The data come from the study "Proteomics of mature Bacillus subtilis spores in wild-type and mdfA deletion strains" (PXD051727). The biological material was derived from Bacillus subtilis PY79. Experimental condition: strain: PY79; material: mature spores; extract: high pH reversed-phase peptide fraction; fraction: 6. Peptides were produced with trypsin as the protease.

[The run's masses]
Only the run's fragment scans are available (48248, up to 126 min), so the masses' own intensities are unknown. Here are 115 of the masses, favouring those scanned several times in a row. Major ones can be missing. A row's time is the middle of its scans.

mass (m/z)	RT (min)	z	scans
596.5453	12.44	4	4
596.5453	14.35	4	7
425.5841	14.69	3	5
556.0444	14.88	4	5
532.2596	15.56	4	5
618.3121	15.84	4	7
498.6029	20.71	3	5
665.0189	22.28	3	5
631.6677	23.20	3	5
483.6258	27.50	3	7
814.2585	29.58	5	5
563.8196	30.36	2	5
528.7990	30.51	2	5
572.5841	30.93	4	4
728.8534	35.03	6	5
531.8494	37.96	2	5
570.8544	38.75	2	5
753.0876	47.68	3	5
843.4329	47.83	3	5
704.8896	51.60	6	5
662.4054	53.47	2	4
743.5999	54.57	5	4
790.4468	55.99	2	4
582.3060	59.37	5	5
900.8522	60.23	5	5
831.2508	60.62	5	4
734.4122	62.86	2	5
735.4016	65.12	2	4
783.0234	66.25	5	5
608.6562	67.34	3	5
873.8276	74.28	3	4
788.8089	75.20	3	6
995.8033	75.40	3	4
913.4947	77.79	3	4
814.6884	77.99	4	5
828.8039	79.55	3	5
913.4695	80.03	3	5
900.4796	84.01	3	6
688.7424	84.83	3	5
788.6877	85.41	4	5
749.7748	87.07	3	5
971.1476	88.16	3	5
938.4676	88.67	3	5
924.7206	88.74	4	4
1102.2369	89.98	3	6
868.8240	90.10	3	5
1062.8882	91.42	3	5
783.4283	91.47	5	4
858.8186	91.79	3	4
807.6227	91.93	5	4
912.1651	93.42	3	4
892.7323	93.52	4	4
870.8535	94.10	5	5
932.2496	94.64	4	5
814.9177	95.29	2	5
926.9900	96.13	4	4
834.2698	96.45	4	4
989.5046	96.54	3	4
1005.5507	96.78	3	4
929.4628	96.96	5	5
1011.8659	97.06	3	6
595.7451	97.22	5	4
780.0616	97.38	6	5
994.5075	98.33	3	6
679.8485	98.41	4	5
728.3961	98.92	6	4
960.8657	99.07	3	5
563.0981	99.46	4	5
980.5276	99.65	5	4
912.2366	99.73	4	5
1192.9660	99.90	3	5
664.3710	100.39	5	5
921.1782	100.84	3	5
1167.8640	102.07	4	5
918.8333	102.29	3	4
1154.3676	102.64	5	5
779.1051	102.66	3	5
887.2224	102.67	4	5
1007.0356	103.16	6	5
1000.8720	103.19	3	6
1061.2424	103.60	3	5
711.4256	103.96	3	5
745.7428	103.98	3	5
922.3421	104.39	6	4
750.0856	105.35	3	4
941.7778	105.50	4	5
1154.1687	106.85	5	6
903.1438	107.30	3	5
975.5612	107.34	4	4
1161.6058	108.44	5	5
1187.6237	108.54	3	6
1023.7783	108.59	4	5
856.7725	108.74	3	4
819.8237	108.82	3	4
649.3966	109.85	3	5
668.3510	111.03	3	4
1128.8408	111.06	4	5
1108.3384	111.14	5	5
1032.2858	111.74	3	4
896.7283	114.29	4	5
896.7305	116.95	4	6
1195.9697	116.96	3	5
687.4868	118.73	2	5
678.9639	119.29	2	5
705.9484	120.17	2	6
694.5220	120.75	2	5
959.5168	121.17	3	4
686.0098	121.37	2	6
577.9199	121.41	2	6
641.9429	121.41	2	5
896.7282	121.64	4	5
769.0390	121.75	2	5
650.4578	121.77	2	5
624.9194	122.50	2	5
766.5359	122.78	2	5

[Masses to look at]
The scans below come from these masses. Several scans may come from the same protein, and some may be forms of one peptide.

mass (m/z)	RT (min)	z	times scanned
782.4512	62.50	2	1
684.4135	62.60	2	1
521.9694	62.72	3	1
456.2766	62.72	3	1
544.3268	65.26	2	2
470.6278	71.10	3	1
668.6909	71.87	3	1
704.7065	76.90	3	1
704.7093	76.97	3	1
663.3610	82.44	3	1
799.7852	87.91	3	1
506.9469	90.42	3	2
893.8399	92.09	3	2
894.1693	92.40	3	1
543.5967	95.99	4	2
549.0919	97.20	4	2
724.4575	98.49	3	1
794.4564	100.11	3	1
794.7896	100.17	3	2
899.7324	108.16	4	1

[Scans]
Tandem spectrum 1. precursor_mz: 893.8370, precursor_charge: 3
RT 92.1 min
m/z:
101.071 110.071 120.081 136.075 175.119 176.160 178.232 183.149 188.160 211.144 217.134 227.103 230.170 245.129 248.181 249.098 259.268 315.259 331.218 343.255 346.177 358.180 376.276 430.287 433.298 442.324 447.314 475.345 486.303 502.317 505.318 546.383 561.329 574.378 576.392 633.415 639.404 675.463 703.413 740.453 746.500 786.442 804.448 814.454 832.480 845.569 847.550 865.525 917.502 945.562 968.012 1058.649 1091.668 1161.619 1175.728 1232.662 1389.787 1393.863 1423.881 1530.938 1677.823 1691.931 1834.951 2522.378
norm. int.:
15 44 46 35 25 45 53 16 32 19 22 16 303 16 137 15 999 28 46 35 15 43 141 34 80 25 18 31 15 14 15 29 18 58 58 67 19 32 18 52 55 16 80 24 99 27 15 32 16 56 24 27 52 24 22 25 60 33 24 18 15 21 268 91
Best match: (tmt)-TVMNELK(tmt)DC(cam)GLDVISIGK(tmt) (99%)
Ion assignments: 230.170 -> whole tag | 1834.951 -> b12 | 376.276 -> y1 | 433.298 -> y2 | 633.415 -> y4 | 1389.787 -> b8 | 746.500 -> y5 | 331.218 -> b1 | 430.287 -> b2 | 546.383 -> y3 | 845.569 -> y6 | 561.329 -> b3 | 917.502 -> b6

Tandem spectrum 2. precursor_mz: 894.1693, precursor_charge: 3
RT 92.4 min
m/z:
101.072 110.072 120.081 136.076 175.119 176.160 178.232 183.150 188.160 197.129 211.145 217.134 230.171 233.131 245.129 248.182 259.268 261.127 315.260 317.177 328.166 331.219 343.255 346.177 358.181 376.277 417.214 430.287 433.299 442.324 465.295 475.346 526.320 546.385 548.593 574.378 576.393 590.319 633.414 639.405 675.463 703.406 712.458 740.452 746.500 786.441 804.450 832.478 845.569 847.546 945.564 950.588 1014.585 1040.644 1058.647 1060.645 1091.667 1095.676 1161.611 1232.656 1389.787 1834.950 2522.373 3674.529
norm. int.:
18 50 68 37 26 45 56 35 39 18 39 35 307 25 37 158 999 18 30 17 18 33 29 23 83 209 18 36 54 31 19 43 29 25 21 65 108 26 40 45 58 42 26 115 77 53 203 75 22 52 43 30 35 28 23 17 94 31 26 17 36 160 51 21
Best match: (tmt)-TVMNELK(tmt)DC(cam)GLDVISIGK(tmt) with an M+1 precursor (90%)
Ion assignments: 230.171 -> whole tag | 376.277 -> y1 | 1834.950 -> b12 | 746.500 -> y5 | 433.299 -> y2 | 633.414 -> y4 | 430.287 -> b2 | 1389.787 -> b8 | 331.219 -> b1 | 546.385 -> y3 | 845.569 -> y6

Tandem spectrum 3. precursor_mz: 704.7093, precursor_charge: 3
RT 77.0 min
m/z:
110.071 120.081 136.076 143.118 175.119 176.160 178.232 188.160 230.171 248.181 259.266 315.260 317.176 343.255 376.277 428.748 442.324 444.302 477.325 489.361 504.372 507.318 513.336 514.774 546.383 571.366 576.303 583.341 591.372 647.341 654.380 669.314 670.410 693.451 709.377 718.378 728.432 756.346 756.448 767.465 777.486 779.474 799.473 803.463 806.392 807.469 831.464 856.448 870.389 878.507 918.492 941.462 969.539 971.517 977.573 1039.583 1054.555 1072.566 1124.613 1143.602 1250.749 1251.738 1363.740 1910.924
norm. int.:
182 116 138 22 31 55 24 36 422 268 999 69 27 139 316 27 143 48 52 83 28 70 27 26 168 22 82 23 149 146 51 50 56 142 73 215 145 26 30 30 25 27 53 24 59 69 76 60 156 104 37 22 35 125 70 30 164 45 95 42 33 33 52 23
Best match: (tmt)-TIFHAGDTALFSDMK(tmt) (98%)
Ion assignments: 230.171 -> whole tag | 376.277 -> y1 | 110.071 -> immonium H | 1054.555 -> b8-H2O | 591.372 -> b3 | 728.432 -> b4 | 971.517 -> b7 | 120.081 -> immonium F | 709.377 -> y4 | 507.318 -> y2 | 856.448 -> y5 | 799.473 -> b5 | 444.302 -> b2 | 1072.566 -> b8 | 1143.602 -> b9 | 969.539 -> y6 | 428.748 -> b6^2

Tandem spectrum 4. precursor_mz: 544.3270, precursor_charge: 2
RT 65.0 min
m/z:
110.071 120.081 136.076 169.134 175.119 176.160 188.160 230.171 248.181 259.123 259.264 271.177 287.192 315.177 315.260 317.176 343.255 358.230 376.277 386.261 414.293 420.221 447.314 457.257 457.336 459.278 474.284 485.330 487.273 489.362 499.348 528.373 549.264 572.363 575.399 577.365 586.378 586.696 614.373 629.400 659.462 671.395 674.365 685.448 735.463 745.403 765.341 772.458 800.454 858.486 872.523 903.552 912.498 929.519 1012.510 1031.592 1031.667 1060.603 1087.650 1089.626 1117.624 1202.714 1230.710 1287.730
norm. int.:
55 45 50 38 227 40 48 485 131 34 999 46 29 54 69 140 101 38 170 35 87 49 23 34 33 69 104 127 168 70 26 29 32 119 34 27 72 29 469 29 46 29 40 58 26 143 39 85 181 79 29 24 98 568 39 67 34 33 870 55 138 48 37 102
Best match: (tmt)-LAAEWLR (99%)
Ion assignments: 1087.650 -> prec | 230.171 -> whole tag | 614.373 -> b4 | 175.119 -> y1 | 800.454 -> b5 | 745.403 -> y6 | 485.330 -> b3 | 474.284 -> y3 | 343.255 -> b1 | 414.293 -> b2 | 772.458 -> a5 | 586.378 -> a4 | 315.260 -> a1 | 271.177 -> y2-NH3 | 674.365 -> y5 | 457.257 -> y3-NH3 | 457.336 -> a3

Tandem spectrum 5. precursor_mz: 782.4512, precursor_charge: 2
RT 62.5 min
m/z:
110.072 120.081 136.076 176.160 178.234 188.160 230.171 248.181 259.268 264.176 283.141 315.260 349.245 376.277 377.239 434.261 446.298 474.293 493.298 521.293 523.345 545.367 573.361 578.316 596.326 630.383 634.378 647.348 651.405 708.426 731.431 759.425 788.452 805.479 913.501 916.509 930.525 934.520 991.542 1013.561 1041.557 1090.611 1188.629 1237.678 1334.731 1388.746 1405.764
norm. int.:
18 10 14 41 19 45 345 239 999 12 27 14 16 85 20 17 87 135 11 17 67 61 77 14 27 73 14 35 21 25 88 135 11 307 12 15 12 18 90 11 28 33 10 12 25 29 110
Best match: (tmt)-PFVGEPGQFK(tmt) (99%)
Ion assignments: 230.171 -> whole tag | 805.479 -> y5 | 474.293 -> b2 | 759.425 -> b5 | 991.542 -> y7 | 731.431 -> a5 | 446.298 -> a2 | 376.277 -> y1 | 573.361 -> b3 | 630.383 -> b4 | 523.345 -> y2 | 545.367 -> a3 | 1090.611 -> y8 | 1041.557 -> b8 | 283.141 -> int PGQ | 708.426 -> y4 | 651.405 -> y3 | 934.520 -> y6 | 916.509 -> y6-H2O | 634.378 -> y3-NH3 | 1237.678 -> y9 | 913.501 -> b7 | 1013.561 -> a8 | 788.452 -> y5-NH3 | 1188.629 -> b9 | 120.081 -> immonium F

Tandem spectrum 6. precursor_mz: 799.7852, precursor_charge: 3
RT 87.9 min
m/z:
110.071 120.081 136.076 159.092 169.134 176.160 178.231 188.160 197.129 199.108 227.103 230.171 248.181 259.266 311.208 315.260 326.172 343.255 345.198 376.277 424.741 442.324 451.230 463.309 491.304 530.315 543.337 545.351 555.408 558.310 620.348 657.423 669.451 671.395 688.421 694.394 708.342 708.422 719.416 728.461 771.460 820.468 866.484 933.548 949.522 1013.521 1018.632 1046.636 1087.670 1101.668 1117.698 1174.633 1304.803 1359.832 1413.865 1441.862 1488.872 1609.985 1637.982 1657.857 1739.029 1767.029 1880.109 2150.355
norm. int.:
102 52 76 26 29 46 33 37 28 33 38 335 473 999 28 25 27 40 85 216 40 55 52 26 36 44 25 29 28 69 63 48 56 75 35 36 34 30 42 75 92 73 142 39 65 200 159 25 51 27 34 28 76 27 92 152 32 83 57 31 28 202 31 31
Best match: (tmt)-TITYTGM(ox)PAGILLTVEDK(tmt) (98%)
Ion assignments: 230.171 -> whole tag | 376.277 -> y1 | 1013.521 -> b7 | 866.484 -> b6 | 136.076 -> immonium Y | 820.468 -> y5 | 949.522 -> b7-CH4SO | 620.348 -> y3 | 719.416 -> y4 | 933.548 -> y6 | 491.304 -> y2 | 708.422 -> b4 | 545.351 -> b3 | 1174.633 -> b10-CH4SO | 1046.636 -> y7

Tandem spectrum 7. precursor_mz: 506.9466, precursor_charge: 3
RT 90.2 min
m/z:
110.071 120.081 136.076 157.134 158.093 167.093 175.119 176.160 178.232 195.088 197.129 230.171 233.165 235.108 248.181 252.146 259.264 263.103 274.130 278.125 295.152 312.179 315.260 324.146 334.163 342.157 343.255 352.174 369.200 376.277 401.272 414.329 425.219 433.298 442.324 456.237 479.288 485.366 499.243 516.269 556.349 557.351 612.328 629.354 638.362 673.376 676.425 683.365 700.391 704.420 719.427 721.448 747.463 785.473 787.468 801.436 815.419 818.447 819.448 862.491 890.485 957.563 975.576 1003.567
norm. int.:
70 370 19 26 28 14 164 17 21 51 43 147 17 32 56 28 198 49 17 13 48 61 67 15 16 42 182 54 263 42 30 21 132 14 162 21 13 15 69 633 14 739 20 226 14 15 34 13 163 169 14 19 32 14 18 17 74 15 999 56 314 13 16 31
Best match: (tmt)-LVDFDALFGHR (99%)
Ion assignments: 819.448 -> b5 | 557.351 -> b3 | 516.269 -> y4 | 120.081 -> immonium F | 890.485 -> b6 | 369.200 -> y3 | 629.354 -> y5 | 343.255 -> b1 | 704.420 -> b4 | 175.119 -> y1 | 700.391 -> y6 | 442.324 -> b2 | 230.171 -> whole tag | 815.419 -> y7 | 110.071 -> immonium H | 499.243 -> y4-NH3 | 315.260 -> a1 | 312.179 -> y2 | 862.491 -> a6 | 352.174 -> y3-NH3 | 195.088 -> int GH | 263.103 -> int DF | 295.152 -> y2-NH3 | 342.157 -> int FGH | 676.425 -> a4 | 235.108 -> int DF-CO | 1003.567 -> b7 | 158.093 -> y1-NH3 | 414.329 -> a2 | 612.328 -> y5-NH3 | 801.436 -> b5-H2O | 975.576 -> a7 | 167.093 -> int GH-CO | 683.365 -> y6-NH3

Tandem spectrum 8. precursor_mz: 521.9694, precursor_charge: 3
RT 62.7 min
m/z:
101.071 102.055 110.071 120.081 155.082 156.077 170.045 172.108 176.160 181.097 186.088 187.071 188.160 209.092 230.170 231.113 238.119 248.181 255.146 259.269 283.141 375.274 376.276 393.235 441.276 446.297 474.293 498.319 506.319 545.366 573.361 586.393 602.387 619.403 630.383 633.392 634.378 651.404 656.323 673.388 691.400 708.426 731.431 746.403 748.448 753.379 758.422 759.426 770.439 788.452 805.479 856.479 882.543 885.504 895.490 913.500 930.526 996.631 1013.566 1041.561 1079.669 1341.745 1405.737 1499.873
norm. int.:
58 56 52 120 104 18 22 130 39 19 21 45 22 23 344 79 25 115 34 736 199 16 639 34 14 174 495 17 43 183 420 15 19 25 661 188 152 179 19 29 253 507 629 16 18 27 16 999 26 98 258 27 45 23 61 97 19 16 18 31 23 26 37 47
Same neutral mass as scan 5, at another charge and at about the same time. Shared peaks include that scan's b4, b5, b7, b8, y1, y3, y4 and y5.
Best match: (tmt)-PFVGEPGQFK(tmt) (99%)
Ion assignments: 759.426 -> b5 | 630.383 -> b4 | 376.276 -> y1 | 731.431 -> a5 | 708.426 -> y4 | 474.293 -> b2 | 573.361 -> b3 | 230.170 -> whole tag | 805.479 -> y5 | 691.400 -> y4-NH3 | 283.141 -> int PGQ | 633.392 -> y3-H2O | 545.366 -> a3 | 651.404 -> y3 | 446.297 -> a2 | 634.378 -> y3-NH3 | 120.081 -> immonium F | 155.082 -> int PG | 788.452 -> y5-NH3 | 913.500 -> b7 | 895.490 -> b7-H2O | 101.071 -> immonium Q | 102.055 -> immonium E | 187.071 -> int GE | 506.319 -> y2-NH3 | 1041.561 -> b8 | 856.479 -> b6 | 885.504 -> a7 | 186.088 -> int GQ | 602.387 -> a4 | 1013.566 -> a8

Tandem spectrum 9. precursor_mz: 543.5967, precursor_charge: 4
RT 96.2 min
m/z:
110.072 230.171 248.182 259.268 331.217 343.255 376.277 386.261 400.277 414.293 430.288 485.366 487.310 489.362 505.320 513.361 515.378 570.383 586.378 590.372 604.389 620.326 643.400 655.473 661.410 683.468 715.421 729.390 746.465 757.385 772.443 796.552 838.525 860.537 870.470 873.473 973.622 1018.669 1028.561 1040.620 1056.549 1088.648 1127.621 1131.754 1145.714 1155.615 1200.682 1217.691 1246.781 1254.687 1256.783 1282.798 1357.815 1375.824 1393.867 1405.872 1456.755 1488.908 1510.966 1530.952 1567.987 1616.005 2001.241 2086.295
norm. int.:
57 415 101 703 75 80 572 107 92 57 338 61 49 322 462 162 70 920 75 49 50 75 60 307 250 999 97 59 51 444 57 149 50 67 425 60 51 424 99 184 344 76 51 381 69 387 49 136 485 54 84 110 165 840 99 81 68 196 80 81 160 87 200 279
Best match: (tmt)-LGLGLIEDIK(tmt)GVEK(tmt) (99%)
Ion assignments: 683.468 -> b5 | 570.383 -> b4 | 1375.824 -> y8 | 376.277 -> y1 | 1246.781 -> y7 | 505.320 -> y2 | 1018.669 -> y5 | 230.171 -> whole tag | 1131.754 -> y6 | 655.473 -> a5 | 661.410 -> y4 | 1488.908 -> y9 | 1040.620 -> b8 | 1357.815 -> y8-H2O | 513.361 -> b3 | 1567.987 -> b11 | 796.552 -> b6 | 715.421 -> int EDIK(tmt) | 400.277 -> b2 | 1510.966 -> b10 | 343.255 -> b1 | 586.378 -> y3-H2O | 485.366 -> a3 | 643.400 -> y4-H2O | 604.389 -> y3 | 487.310 -> y2-H2O

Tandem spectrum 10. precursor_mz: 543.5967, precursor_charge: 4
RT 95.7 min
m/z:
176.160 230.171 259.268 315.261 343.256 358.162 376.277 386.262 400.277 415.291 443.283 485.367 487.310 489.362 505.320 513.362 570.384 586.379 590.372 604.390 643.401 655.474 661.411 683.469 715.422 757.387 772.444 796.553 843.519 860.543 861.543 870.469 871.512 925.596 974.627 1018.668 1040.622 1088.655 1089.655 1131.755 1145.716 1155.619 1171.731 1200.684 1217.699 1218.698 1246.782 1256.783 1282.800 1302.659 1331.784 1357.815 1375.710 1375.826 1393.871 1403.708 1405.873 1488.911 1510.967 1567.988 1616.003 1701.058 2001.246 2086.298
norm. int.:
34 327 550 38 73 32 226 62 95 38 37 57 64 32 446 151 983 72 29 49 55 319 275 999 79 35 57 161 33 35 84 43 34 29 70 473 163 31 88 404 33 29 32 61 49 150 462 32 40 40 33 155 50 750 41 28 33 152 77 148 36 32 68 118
The same precursor as scan 9. Shared peaks include that scan's y2, y3, y4, y5, y6, y7, y8 and y9.
Best match: (tmt)-LGLGLIEDIK(tmt)GVEK(tmt) (99%)
Ion assignments: 683.469 -> b5 | 570.384 -> b4 | 1375.826 -> y8 | 1018.668 -> y5 | 1246.782 -> y7 | 505.320 -> y2 | 1131.755 -> y6 | 230.171 -> whole tag | 655.474 -> a5 | 661.411 -> y4 | 376.277 -> y1 | 1040.622 -> b8 | 796.553 -> b6 | 1357.815 -> y8-H2O | 1488.911 -> y9 | 513.362 -> b3 | 1567.988 -> b11 | 400.277 -> b2 | 715.422 -> int EDIK(tmt) | 1510.967 -> b10 | 343.256 -> b1 | 586.379 -> y3-H2O | 487.310 -> y2-H2O | 485.367 -> a3 | 643.401 -> y4-H2O | 604.390 -> y3 | 315.261 -> a1 | 415.291 -> int K(tmt)G | 358.162 -> int IED | 925.596 -> b7

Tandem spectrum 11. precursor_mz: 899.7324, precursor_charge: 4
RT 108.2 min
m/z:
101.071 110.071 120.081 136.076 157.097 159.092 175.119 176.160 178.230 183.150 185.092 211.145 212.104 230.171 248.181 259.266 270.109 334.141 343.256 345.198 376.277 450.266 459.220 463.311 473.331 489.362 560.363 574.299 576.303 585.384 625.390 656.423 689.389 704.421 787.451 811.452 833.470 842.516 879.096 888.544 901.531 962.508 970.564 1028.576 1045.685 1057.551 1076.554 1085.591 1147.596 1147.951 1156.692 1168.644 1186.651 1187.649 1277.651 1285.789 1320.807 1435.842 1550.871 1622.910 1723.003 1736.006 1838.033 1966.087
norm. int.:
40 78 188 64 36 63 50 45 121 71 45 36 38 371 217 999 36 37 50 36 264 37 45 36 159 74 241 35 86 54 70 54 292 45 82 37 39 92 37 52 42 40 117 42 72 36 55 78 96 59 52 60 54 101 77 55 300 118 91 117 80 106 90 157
Best match: (tmt)-AQM(ox)LPLADTFADIGATIADN(deam)FQTNK(tmt)PK(tmt) (90%)
Ion assignments: 230.171 -> whole tag | 1320.807 -> y7 | 689.389 -> b4 | 376.277 -> y1 | 120.081 -> immonium F | 473.331 -> y2 | 1435.842 -> y8 | 970.564 -> b7 | 1550.871 -> y9 | 576.303 -> b3 | 1085.591 -> b8 | 1045.685 -> y5 | 625.390 -> b4-CH4SO | 1186.651 -> b9 | 101.071 -> immonium Q | 334.141 -> int FAD | 811.452 -> y10^2

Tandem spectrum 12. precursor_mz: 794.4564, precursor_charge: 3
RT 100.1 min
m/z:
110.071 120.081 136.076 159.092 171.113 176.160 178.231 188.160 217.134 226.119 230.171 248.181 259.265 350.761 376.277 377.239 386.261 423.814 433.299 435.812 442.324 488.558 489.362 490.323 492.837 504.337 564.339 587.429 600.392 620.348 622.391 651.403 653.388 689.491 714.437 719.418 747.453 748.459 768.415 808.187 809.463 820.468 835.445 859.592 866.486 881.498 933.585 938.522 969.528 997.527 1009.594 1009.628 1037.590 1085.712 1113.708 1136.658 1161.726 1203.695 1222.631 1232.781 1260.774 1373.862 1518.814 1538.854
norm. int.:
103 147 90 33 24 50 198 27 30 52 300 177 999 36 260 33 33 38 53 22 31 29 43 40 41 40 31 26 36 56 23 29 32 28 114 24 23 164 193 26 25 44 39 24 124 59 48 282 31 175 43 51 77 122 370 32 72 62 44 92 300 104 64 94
Against scan 6, this peptide measures about 15.99 Da lighter. The peaks in common include that scan's b6, y1, y3, y4 and y5. Shifted by that mass: scan 6's b7 to 997.527.
Best match: (tmt)-TITYTGMPAGILLTVEDK(tmt) (90%)
Ion assignments: 230.171 -> whole tag | 376.277 -> y1 | 997.527 -> b7 | 866.486 -> b6 | 136.076 -> immonium Y | 620.348 -> y3 | 1222.631 -> b10 | 820.468 -> y5 | 969.528 -> y16^2 | 809.463 -> b5 | 719.418 -> y4

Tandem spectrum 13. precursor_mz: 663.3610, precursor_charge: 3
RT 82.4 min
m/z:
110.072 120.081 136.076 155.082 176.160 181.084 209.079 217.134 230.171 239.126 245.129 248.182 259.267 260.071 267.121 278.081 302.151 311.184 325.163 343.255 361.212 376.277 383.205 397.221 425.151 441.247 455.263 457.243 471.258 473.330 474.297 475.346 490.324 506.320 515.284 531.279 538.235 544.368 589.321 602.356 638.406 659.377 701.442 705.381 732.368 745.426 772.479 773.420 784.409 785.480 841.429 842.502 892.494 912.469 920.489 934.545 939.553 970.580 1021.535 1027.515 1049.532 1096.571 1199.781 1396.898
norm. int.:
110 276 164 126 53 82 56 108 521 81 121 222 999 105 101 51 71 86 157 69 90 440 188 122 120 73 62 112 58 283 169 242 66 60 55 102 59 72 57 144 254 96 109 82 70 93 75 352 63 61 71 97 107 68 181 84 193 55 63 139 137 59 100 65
Best match: (tmt)-MLQGNFEPGFYVK(tmt) (99%)
Ion assignments: 230.171 -> whole tag | 376.277 -> y1 | 773.420 -> b5 | 120.081 -> immonium F | 638.406 -> y3 | 475.346 -> y2 | 939.553 -> y6 | 920.489 -> b6 | 474.297 -> b2 | 136.076 -> immonium Y | 602.356 -> b3 | 1049.532 -> b7 | 892.494 -> a6 | 842.502 -> y5 | 659.377 -> b4 | 745.426 -> a5 | 361.212 -> b1 | 302.151 -> int PGF | 1021.535 -> a7 | 785.480 -> y4

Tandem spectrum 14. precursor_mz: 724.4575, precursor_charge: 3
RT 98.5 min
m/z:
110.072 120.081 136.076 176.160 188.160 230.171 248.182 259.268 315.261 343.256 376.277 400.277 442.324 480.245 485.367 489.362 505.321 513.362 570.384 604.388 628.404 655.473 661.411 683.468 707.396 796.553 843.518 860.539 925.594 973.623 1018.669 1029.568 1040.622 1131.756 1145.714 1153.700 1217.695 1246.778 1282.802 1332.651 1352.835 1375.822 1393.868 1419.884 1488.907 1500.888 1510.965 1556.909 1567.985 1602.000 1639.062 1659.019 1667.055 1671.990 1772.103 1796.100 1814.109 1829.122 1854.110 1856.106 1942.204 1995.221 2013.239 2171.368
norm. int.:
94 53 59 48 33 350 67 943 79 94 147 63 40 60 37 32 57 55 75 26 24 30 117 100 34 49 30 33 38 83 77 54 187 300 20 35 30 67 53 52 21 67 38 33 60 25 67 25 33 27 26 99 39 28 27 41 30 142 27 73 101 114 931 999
The same neutral mass as scan 9, in a different charge state, but 2 min later. The peaks in common include scan 9's y2, y3, y4, y5, y6, y7, y8 and y9.
Best match: (tmt)-LGLGLIEDIK(tmt)GVEK(tmt) (99%)
Ion assignments: 2171.368 -> prec | 230.171 -> whole tag | 1131.756 -> y6 | 1040.622 -> b8 | 376.277 -> y1 | 1829.122 -> y13 | 661.411 -> y4 | 683.468 -> b5 | 1659.019 -> y11 | 343.256 -> b1 | 315.261 -> a1 | 1018.669 -> y5 | 570.384 -> b4 | 1375.822 -> y8 | 1246.778 -> y7 | 1510.965 -> b10 | 400.277 -> b2 | 1488.907 -> y9 | 505.321 -> y2 | 513.362 -> b3 | 796.553 -> b6 | 1796.100 -> b13 | 1667.055 -> b12 | 925.594 -> b7 | 485.367 -> a3 | 1153.700 -> b9 | 1567.985 -> b11 | 655.473 -> a5 | 1772.103 -> y12 | 1602.000 -> y10 | 604.388 -> y3 | 1639.062 -> a12

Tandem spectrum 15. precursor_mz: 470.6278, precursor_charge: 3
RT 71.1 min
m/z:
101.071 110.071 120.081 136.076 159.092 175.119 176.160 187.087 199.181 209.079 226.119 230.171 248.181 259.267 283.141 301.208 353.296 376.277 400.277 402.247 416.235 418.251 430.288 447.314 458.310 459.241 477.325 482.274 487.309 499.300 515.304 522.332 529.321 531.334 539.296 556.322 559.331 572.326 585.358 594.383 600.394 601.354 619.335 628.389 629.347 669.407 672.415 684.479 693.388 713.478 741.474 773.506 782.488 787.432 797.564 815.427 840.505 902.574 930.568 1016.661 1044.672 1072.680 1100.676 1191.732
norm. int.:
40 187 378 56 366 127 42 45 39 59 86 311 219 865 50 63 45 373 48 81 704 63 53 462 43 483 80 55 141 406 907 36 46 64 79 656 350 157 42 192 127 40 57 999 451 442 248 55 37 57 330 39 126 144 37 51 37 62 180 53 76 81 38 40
Best match: (tmt)-ADVLLLGPQVR (99%)
Ion assignments: 628.389 -> b4 | 515.304 -> b3 | 416.235 -> b2 | 556.322 -> y5 | 669.407 -> y6 | 499.300 -> y4 | 741.474 -> b5 | 230.171 -> whole tag | 487.309 -> a3 | 175.119 -> y1 | 600.394 -> a4 | 782.488 -> y7 | 226.119 -> int PQ | 402.247 -> y3 | 539.296 -> y5-NH3 | 301.208 -> b1 | 713.478 -> a5 | 482.274 -> y4-NH3 | 283.141 -> int GPQ | 101.071 -> immonium Q
Probably mixed in: (tmt)-GGDLGWFAK(tmt) (3+, m/z 470.27): 376.277 -> y1 | 447.314 -> y2 | 459.241 -> b3 | 572.326 -> b4 | 594.383 -> y3 | 629.347 -> b5 | 815.427 -> b6

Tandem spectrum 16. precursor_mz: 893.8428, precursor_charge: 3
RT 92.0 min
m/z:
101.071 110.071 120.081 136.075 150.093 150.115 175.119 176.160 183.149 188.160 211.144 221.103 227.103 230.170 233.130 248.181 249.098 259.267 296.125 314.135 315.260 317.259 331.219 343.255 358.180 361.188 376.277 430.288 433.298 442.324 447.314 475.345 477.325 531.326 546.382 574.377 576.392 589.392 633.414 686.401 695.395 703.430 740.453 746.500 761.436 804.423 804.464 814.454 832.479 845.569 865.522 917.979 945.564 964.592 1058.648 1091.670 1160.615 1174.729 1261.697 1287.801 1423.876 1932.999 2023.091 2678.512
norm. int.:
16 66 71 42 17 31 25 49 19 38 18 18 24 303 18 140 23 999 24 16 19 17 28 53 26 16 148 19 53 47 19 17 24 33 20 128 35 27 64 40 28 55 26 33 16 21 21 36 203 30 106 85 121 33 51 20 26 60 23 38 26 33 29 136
The same precursor as scan 1 and at about the same time. Shared peaks include scan 1's b1, b2, y1, y2, y3, y4, y5 and y6.
Best match: (tmt)-TVMNELK(tmt)DC(cam)GLDVISIGK(tmt) (90%)
Ion assignments: 230.170 -> whole tag | 376.277 -> y1 | 917.979 -> b12^2 | 633.414 -> y4 | 433.298 -> y2 | 746.500 -> y5 | 845.569 -> y6 | 695.395 -> b8^2 | 331.219 -> b1 | 546.382 -> y3 | 430.288 -> b2

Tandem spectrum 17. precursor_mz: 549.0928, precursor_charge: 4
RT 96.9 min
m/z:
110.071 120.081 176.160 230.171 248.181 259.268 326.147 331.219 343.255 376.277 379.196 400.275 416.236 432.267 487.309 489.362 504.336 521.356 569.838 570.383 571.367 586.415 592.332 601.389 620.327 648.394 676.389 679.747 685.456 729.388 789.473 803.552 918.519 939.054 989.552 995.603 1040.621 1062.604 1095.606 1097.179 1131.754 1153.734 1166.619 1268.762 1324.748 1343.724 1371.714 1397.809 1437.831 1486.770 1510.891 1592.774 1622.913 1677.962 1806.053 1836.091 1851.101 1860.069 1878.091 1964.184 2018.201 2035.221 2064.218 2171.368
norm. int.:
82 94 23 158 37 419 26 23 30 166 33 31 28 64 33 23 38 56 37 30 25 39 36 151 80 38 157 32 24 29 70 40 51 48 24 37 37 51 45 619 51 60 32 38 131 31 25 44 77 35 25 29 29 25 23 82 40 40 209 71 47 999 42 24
Best match: (tmt)-LGLGLIEDIK(tmt)GVEK(tmt) with a sodium ion in place of a proton (+21.982 Da) (unlocalised) (40%)
Ion assignments: 1097.179 -> prec^2 | 376.277 -> y1 | 230.171 -> whole tag | 1131.754 -> y6 | 1062.604 -> b8 | 1397.809 -> y8 | 1851.101 -> y13 | 487.309 -> y2-H2O | 400.275 -> b2 | 343.255 -> b1 | 570.383 -> b4 | 1510.891 -> y9

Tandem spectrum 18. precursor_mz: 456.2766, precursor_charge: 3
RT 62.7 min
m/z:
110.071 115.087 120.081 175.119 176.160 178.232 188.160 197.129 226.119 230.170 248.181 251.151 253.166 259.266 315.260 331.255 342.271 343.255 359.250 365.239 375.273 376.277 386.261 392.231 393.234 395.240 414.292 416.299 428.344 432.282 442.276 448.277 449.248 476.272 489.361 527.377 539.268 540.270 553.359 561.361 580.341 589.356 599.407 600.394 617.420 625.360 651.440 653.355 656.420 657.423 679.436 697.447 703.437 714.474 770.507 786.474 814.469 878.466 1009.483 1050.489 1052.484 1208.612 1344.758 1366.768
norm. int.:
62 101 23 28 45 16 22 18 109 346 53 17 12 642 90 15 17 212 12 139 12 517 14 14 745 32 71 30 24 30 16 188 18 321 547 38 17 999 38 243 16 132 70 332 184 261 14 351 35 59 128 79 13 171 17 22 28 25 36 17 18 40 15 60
Best match: (tmt)-YM(ox)LPQLK(tmt) (99%)
Ion assignments: 540.270 -> b2 | 393.234 -> b1 | 489.361 -> y2 | 376.277 -> y1 | 653.355 -> b3 | 230.170 -> whole tag | 600.394 -> y3-NH3 | 476.272 -> b2-CH4SO | 625.360 -> a3 | 617.420 -> y3 | 714.474 -> y4 | 365.239 -> a1 | 589.356 -> b3-CH4SO | 226.119 -> int PQ | 697.447 -> y4-NH3 | 599.407 -> y3-H2O | 814.469 -> b5-CH4SO | 878.466 -> b5 | 359.250 -> y1-NH3

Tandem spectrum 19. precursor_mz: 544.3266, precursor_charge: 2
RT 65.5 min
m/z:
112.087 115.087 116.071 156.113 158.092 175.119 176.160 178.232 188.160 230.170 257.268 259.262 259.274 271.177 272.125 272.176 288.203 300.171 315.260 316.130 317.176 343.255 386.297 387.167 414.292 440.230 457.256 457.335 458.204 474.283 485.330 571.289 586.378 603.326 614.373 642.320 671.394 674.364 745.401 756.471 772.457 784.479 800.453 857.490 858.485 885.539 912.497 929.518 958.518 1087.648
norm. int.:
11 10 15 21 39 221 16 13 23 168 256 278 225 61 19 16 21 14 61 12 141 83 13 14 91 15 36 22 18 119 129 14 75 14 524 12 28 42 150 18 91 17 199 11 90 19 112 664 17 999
Same precursor as scan 4. Shared peaks include that scan's b2, b3, b4, b5, y1, y3, y5 and y6.
Best match: (tmt)-LAAEWLR (99%)
Ion assignments: 1087.648 -> prec | 614.373 -> b4 | 175.119 -> y1 | 800.453 -> b5 | 230.170 -> whole tag | 745.401 -> y6 | 485.330 -> b3 | 474.283 -> y3 | 772.457 -> a5 | 414.292 -> b2 | 343.255 -> b1 | 586.378 -> a4 | 271.177 -> y2-NH3 | 315.260 -> a1 | 674.364 -> y5 | 158.092 -> y1-NH3 | 457.256 -> y3-NH3 | 457.335 -> a3 | 288.203 -> y2 | 272.125 -> int AAE | 458.204 -> int AAEW | 387.167 -> int AEW | 603.326 -> y4 | 386.297 -> a2 | 112.087 -> immonium R-NH3

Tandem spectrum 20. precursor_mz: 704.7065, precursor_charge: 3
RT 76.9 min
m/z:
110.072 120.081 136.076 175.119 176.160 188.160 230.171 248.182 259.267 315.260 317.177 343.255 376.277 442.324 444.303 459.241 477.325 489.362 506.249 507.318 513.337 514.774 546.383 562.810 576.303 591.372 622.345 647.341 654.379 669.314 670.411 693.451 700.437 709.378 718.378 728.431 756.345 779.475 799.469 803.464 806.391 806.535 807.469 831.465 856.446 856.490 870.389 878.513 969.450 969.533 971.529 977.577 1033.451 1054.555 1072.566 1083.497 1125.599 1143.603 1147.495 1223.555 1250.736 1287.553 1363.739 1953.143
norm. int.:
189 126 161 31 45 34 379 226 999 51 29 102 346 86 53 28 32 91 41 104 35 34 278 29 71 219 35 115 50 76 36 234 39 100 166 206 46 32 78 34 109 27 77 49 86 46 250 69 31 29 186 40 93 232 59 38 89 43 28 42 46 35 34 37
The same precursor as scan 3 and at about the same time. Recurring here: that scan's b5, b8, b9, y1, y2, y4, y5 and y6.
Best match: (tmt)-TIFHAGDTALFSDMK(tmt) (90%)
Ion assignments: 230.171 -> whole tag | 376.277 -> y1 | 1054.555 -> b8-H2O | 591.372 -> b3 | 728.431 -> b4 | 110.072 -> immonium H | 120.081 -> immonium F | 507.318 -> y2 | 709.378 -> y4 | 1125.599 -> b9-H2O | 856.446 -> y5 | 799.469 -> b5 | 1072.566 -> b8 | 444.303 -> b2 | 856.490 -> b6 | 1143.603 -> b9 | 700.437 -> a4 | 622.345 -> y3 | 969.533 -> y6

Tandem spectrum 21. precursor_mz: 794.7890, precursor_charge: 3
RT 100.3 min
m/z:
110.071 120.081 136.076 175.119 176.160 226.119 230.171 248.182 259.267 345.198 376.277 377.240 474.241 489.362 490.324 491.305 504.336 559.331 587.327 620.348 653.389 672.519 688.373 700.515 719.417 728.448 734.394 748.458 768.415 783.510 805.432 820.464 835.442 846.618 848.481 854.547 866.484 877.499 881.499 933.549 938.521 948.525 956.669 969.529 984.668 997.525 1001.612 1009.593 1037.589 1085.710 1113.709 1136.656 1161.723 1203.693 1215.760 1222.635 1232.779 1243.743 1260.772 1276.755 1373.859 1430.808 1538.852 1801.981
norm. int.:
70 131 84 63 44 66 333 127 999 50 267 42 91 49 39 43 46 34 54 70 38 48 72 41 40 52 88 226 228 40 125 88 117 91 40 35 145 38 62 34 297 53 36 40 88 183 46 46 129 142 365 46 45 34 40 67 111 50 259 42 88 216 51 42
Best match: (tmt)-TITYTGMPAGILLTVEDK(tmt) with an M+1 precursor (99%)
Ion assignments: 230.171 -> whole tag | 376.277 -> y1 | 1430.808 -> b12-H2O | 997.525 -> b7 | 866.484 -> b6 | 820.464 -> y5 | 136.076 -> immonium Y | 620.348 -> y3 | 1222.635 -> b10 | 491.305 -> y2 | 969.529 -> y16^2 | 719.417 -> y4 | 848.481 -> b6-H2O | 933.549 -> y6

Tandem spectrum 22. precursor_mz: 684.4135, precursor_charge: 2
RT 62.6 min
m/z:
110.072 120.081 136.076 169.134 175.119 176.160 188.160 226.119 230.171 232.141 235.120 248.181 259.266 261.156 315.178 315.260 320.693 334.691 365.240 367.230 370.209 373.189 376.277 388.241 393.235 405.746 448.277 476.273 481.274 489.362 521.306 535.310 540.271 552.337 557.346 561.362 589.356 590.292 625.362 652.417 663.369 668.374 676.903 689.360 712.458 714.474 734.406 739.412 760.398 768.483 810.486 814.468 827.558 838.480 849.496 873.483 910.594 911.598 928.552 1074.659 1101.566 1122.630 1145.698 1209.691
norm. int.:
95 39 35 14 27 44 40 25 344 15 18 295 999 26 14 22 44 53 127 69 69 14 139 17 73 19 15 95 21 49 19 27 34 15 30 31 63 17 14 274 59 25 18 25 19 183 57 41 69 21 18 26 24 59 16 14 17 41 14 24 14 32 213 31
Best match: (tmt)-YM(ox)LPQLK(tmt) with an M+1 precursor (70%)
Ion assignments: 230.171 -> whole tag | 714.474 -> y4 | 376.277 -> y1 | 365.240 -> a1 | 476.273 -> b2-CH4SO | 393.235 -> b1 | 589.356 -> b3-CH4SO | 489.362 -> y2 | 911.598 -> y6-CH4SO+i | 136.076 -> immonium Y | 540.271 -> b2 | 814.468 -> b5-CH4SO | 827.558 -> y5 | 910.594 -> y6-CH4SO | 625.362 -> a3

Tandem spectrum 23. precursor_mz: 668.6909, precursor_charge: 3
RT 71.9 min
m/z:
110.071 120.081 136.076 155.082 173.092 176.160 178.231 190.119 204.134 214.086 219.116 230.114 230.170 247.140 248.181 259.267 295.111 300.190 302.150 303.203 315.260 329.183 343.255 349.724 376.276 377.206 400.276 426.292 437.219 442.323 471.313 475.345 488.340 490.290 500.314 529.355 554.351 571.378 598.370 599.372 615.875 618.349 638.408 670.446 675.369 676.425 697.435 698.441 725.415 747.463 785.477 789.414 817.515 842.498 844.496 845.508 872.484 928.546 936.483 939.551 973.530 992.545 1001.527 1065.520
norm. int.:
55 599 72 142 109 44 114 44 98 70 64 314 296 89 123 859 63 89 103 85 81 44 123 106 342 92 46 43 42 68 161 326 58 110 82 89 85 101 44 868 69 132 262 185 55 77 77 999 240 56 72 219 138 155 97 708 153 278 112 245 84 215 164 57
Compared with scan 13, this peptide measures about 15.99 Da heavier. The peaks in common include that scan's y1, y2, y3, y4, y5 and y6. Shifted by that mass: that scan's b1 to 377.206, b2 to 490.290, b3 to 618.349, b4 to 675.369, b5 to 789.414.
Best match: (tmt)-M(ox)LQGNFEPGFYVK(tmt) (99%)
Ion assignments: 120.081 -> immonium F | 376.276 -> y1 | 475.345 -> y2 | 230.170 -> whole tag | 638.408 -> y3 | 939.551 -> y6 | 725.415 -> b5-CH4SO | 789.414 -> b5 | 1001.527 -> b7-CH4SO | 842.498 -> y5 | 872.484 -> b6-CH4SO | 618.349 -> b3 | 936.483 -> b6 | 490.290 -> b2 | 302.150 -> int PGF | 377.206 -> b1 | 554.351 -> b3-CH4SO | 136.076 -> immonium Y | 785.477 -> y4 | 1065.520 -> b7 | 675.369 -> b4 | 426.292 -> b2-CH4SO

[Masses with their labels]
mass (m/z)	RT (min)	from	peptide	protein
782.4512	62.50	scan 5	(tmt)-PFVGEPGQFK(tmt)	drm
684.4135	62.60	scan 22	(tmt)-YM(ox)LPQLK(tmt) with an M+1 precursor (uncertain)	licB, if the peptide is right
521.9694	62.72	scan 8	(tmt)-PFVGEPGQFK(tmt)	drm
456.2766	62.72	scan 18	(tmt)-YM(ox)LPQLK(tmt)	licB
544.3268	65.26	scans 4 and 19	(tmt)-LAAEWLR	ytkL
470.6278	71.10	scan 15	(tmt)-ADVLLLGPQVR	licB
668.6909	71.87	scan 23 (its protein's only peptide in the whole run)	(tmt)-M(ox)LQGNFEPGFYVK(tmt)	ykwC (rests on one peptide)
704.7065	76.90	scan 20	(tmt)-TIFHAGDTALFSDMK(tmt)	ytkL
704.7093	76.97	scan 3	(tmt)-TIFHAGDTALFSDMK(tmt)	ytkL
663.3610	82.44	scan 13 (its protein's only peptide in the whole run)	(tmt)-MLQGNFEPGFYVK(tmt)	ykwC (rests on one peptide)
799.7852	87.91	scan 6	(tmt)-TITYTGM(ox)PAGILLTVEDK(tmt)	ytkL
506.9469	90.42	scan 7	(tmt)-LVDFDALFGHR	drm
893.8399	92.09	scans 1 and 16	(tmt)-TVMNELK(tmt)DC(cam)GLDVISIGK(tmt)	drm
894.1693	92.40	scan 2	(tmt)-TVMNELK(tmt)DC(cam)GLDVISIGK(tmt) with an M+1 precursor	drm
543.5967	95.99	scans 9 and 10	(tmt)-LGLGLIEDIK(tmt)GVEK(tmt)	drm
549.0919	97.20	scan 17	(tmt)-LGLGLIEDIK(tmt)GVEK(tmt) and a sodium ion in place of a proton (+21.982 Da), position not fixed by the fragments (only a guess)	drm, if the peptide is right
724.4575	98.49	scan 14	(tmt)-LGLGLIEDIK(tmt)GVEK(tmt)	drm
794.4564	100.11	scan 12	(tmt)-TITYTGMPAGILLTVEDK(tmt)	ytkL
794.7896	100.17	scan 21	(tmt)-TITYTGMPAGILLTVEDK(tmt) with an M+1 precursor	ytkL
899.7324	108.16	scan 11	(tmt)-AQM(ox)LPLADTFADIGATIADN(deam)FQTNK(tmt)PK(tmt)	drm

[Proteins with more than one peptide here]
- Scans 1, 2, 5, 7, 8, 9, 10, 11, 14 and 16: 5 peptides of Phosphopentomutase (drm, P46353). These scans cover residues 54-67, 200-209, 225-242, 284-294 and 358-384 of its 394 residues. Scan 17 may belong here too.
- Scans 3, 4, 6, 12, 19, 20 and 21: 3 peptides of UPF0173 metal-dependent hydrolase YtkL (ytkL, Q795U4). These scans cover residues 119-151 and 179-185 of its 227 residues.
- Scans 15 and 18: 2 peptides of Lichenan-specific phosphotransferase enzyme IIB component (licB, P46318). These scans cover residues 48-65 of its 102 residues. Scan 22 may belong here too.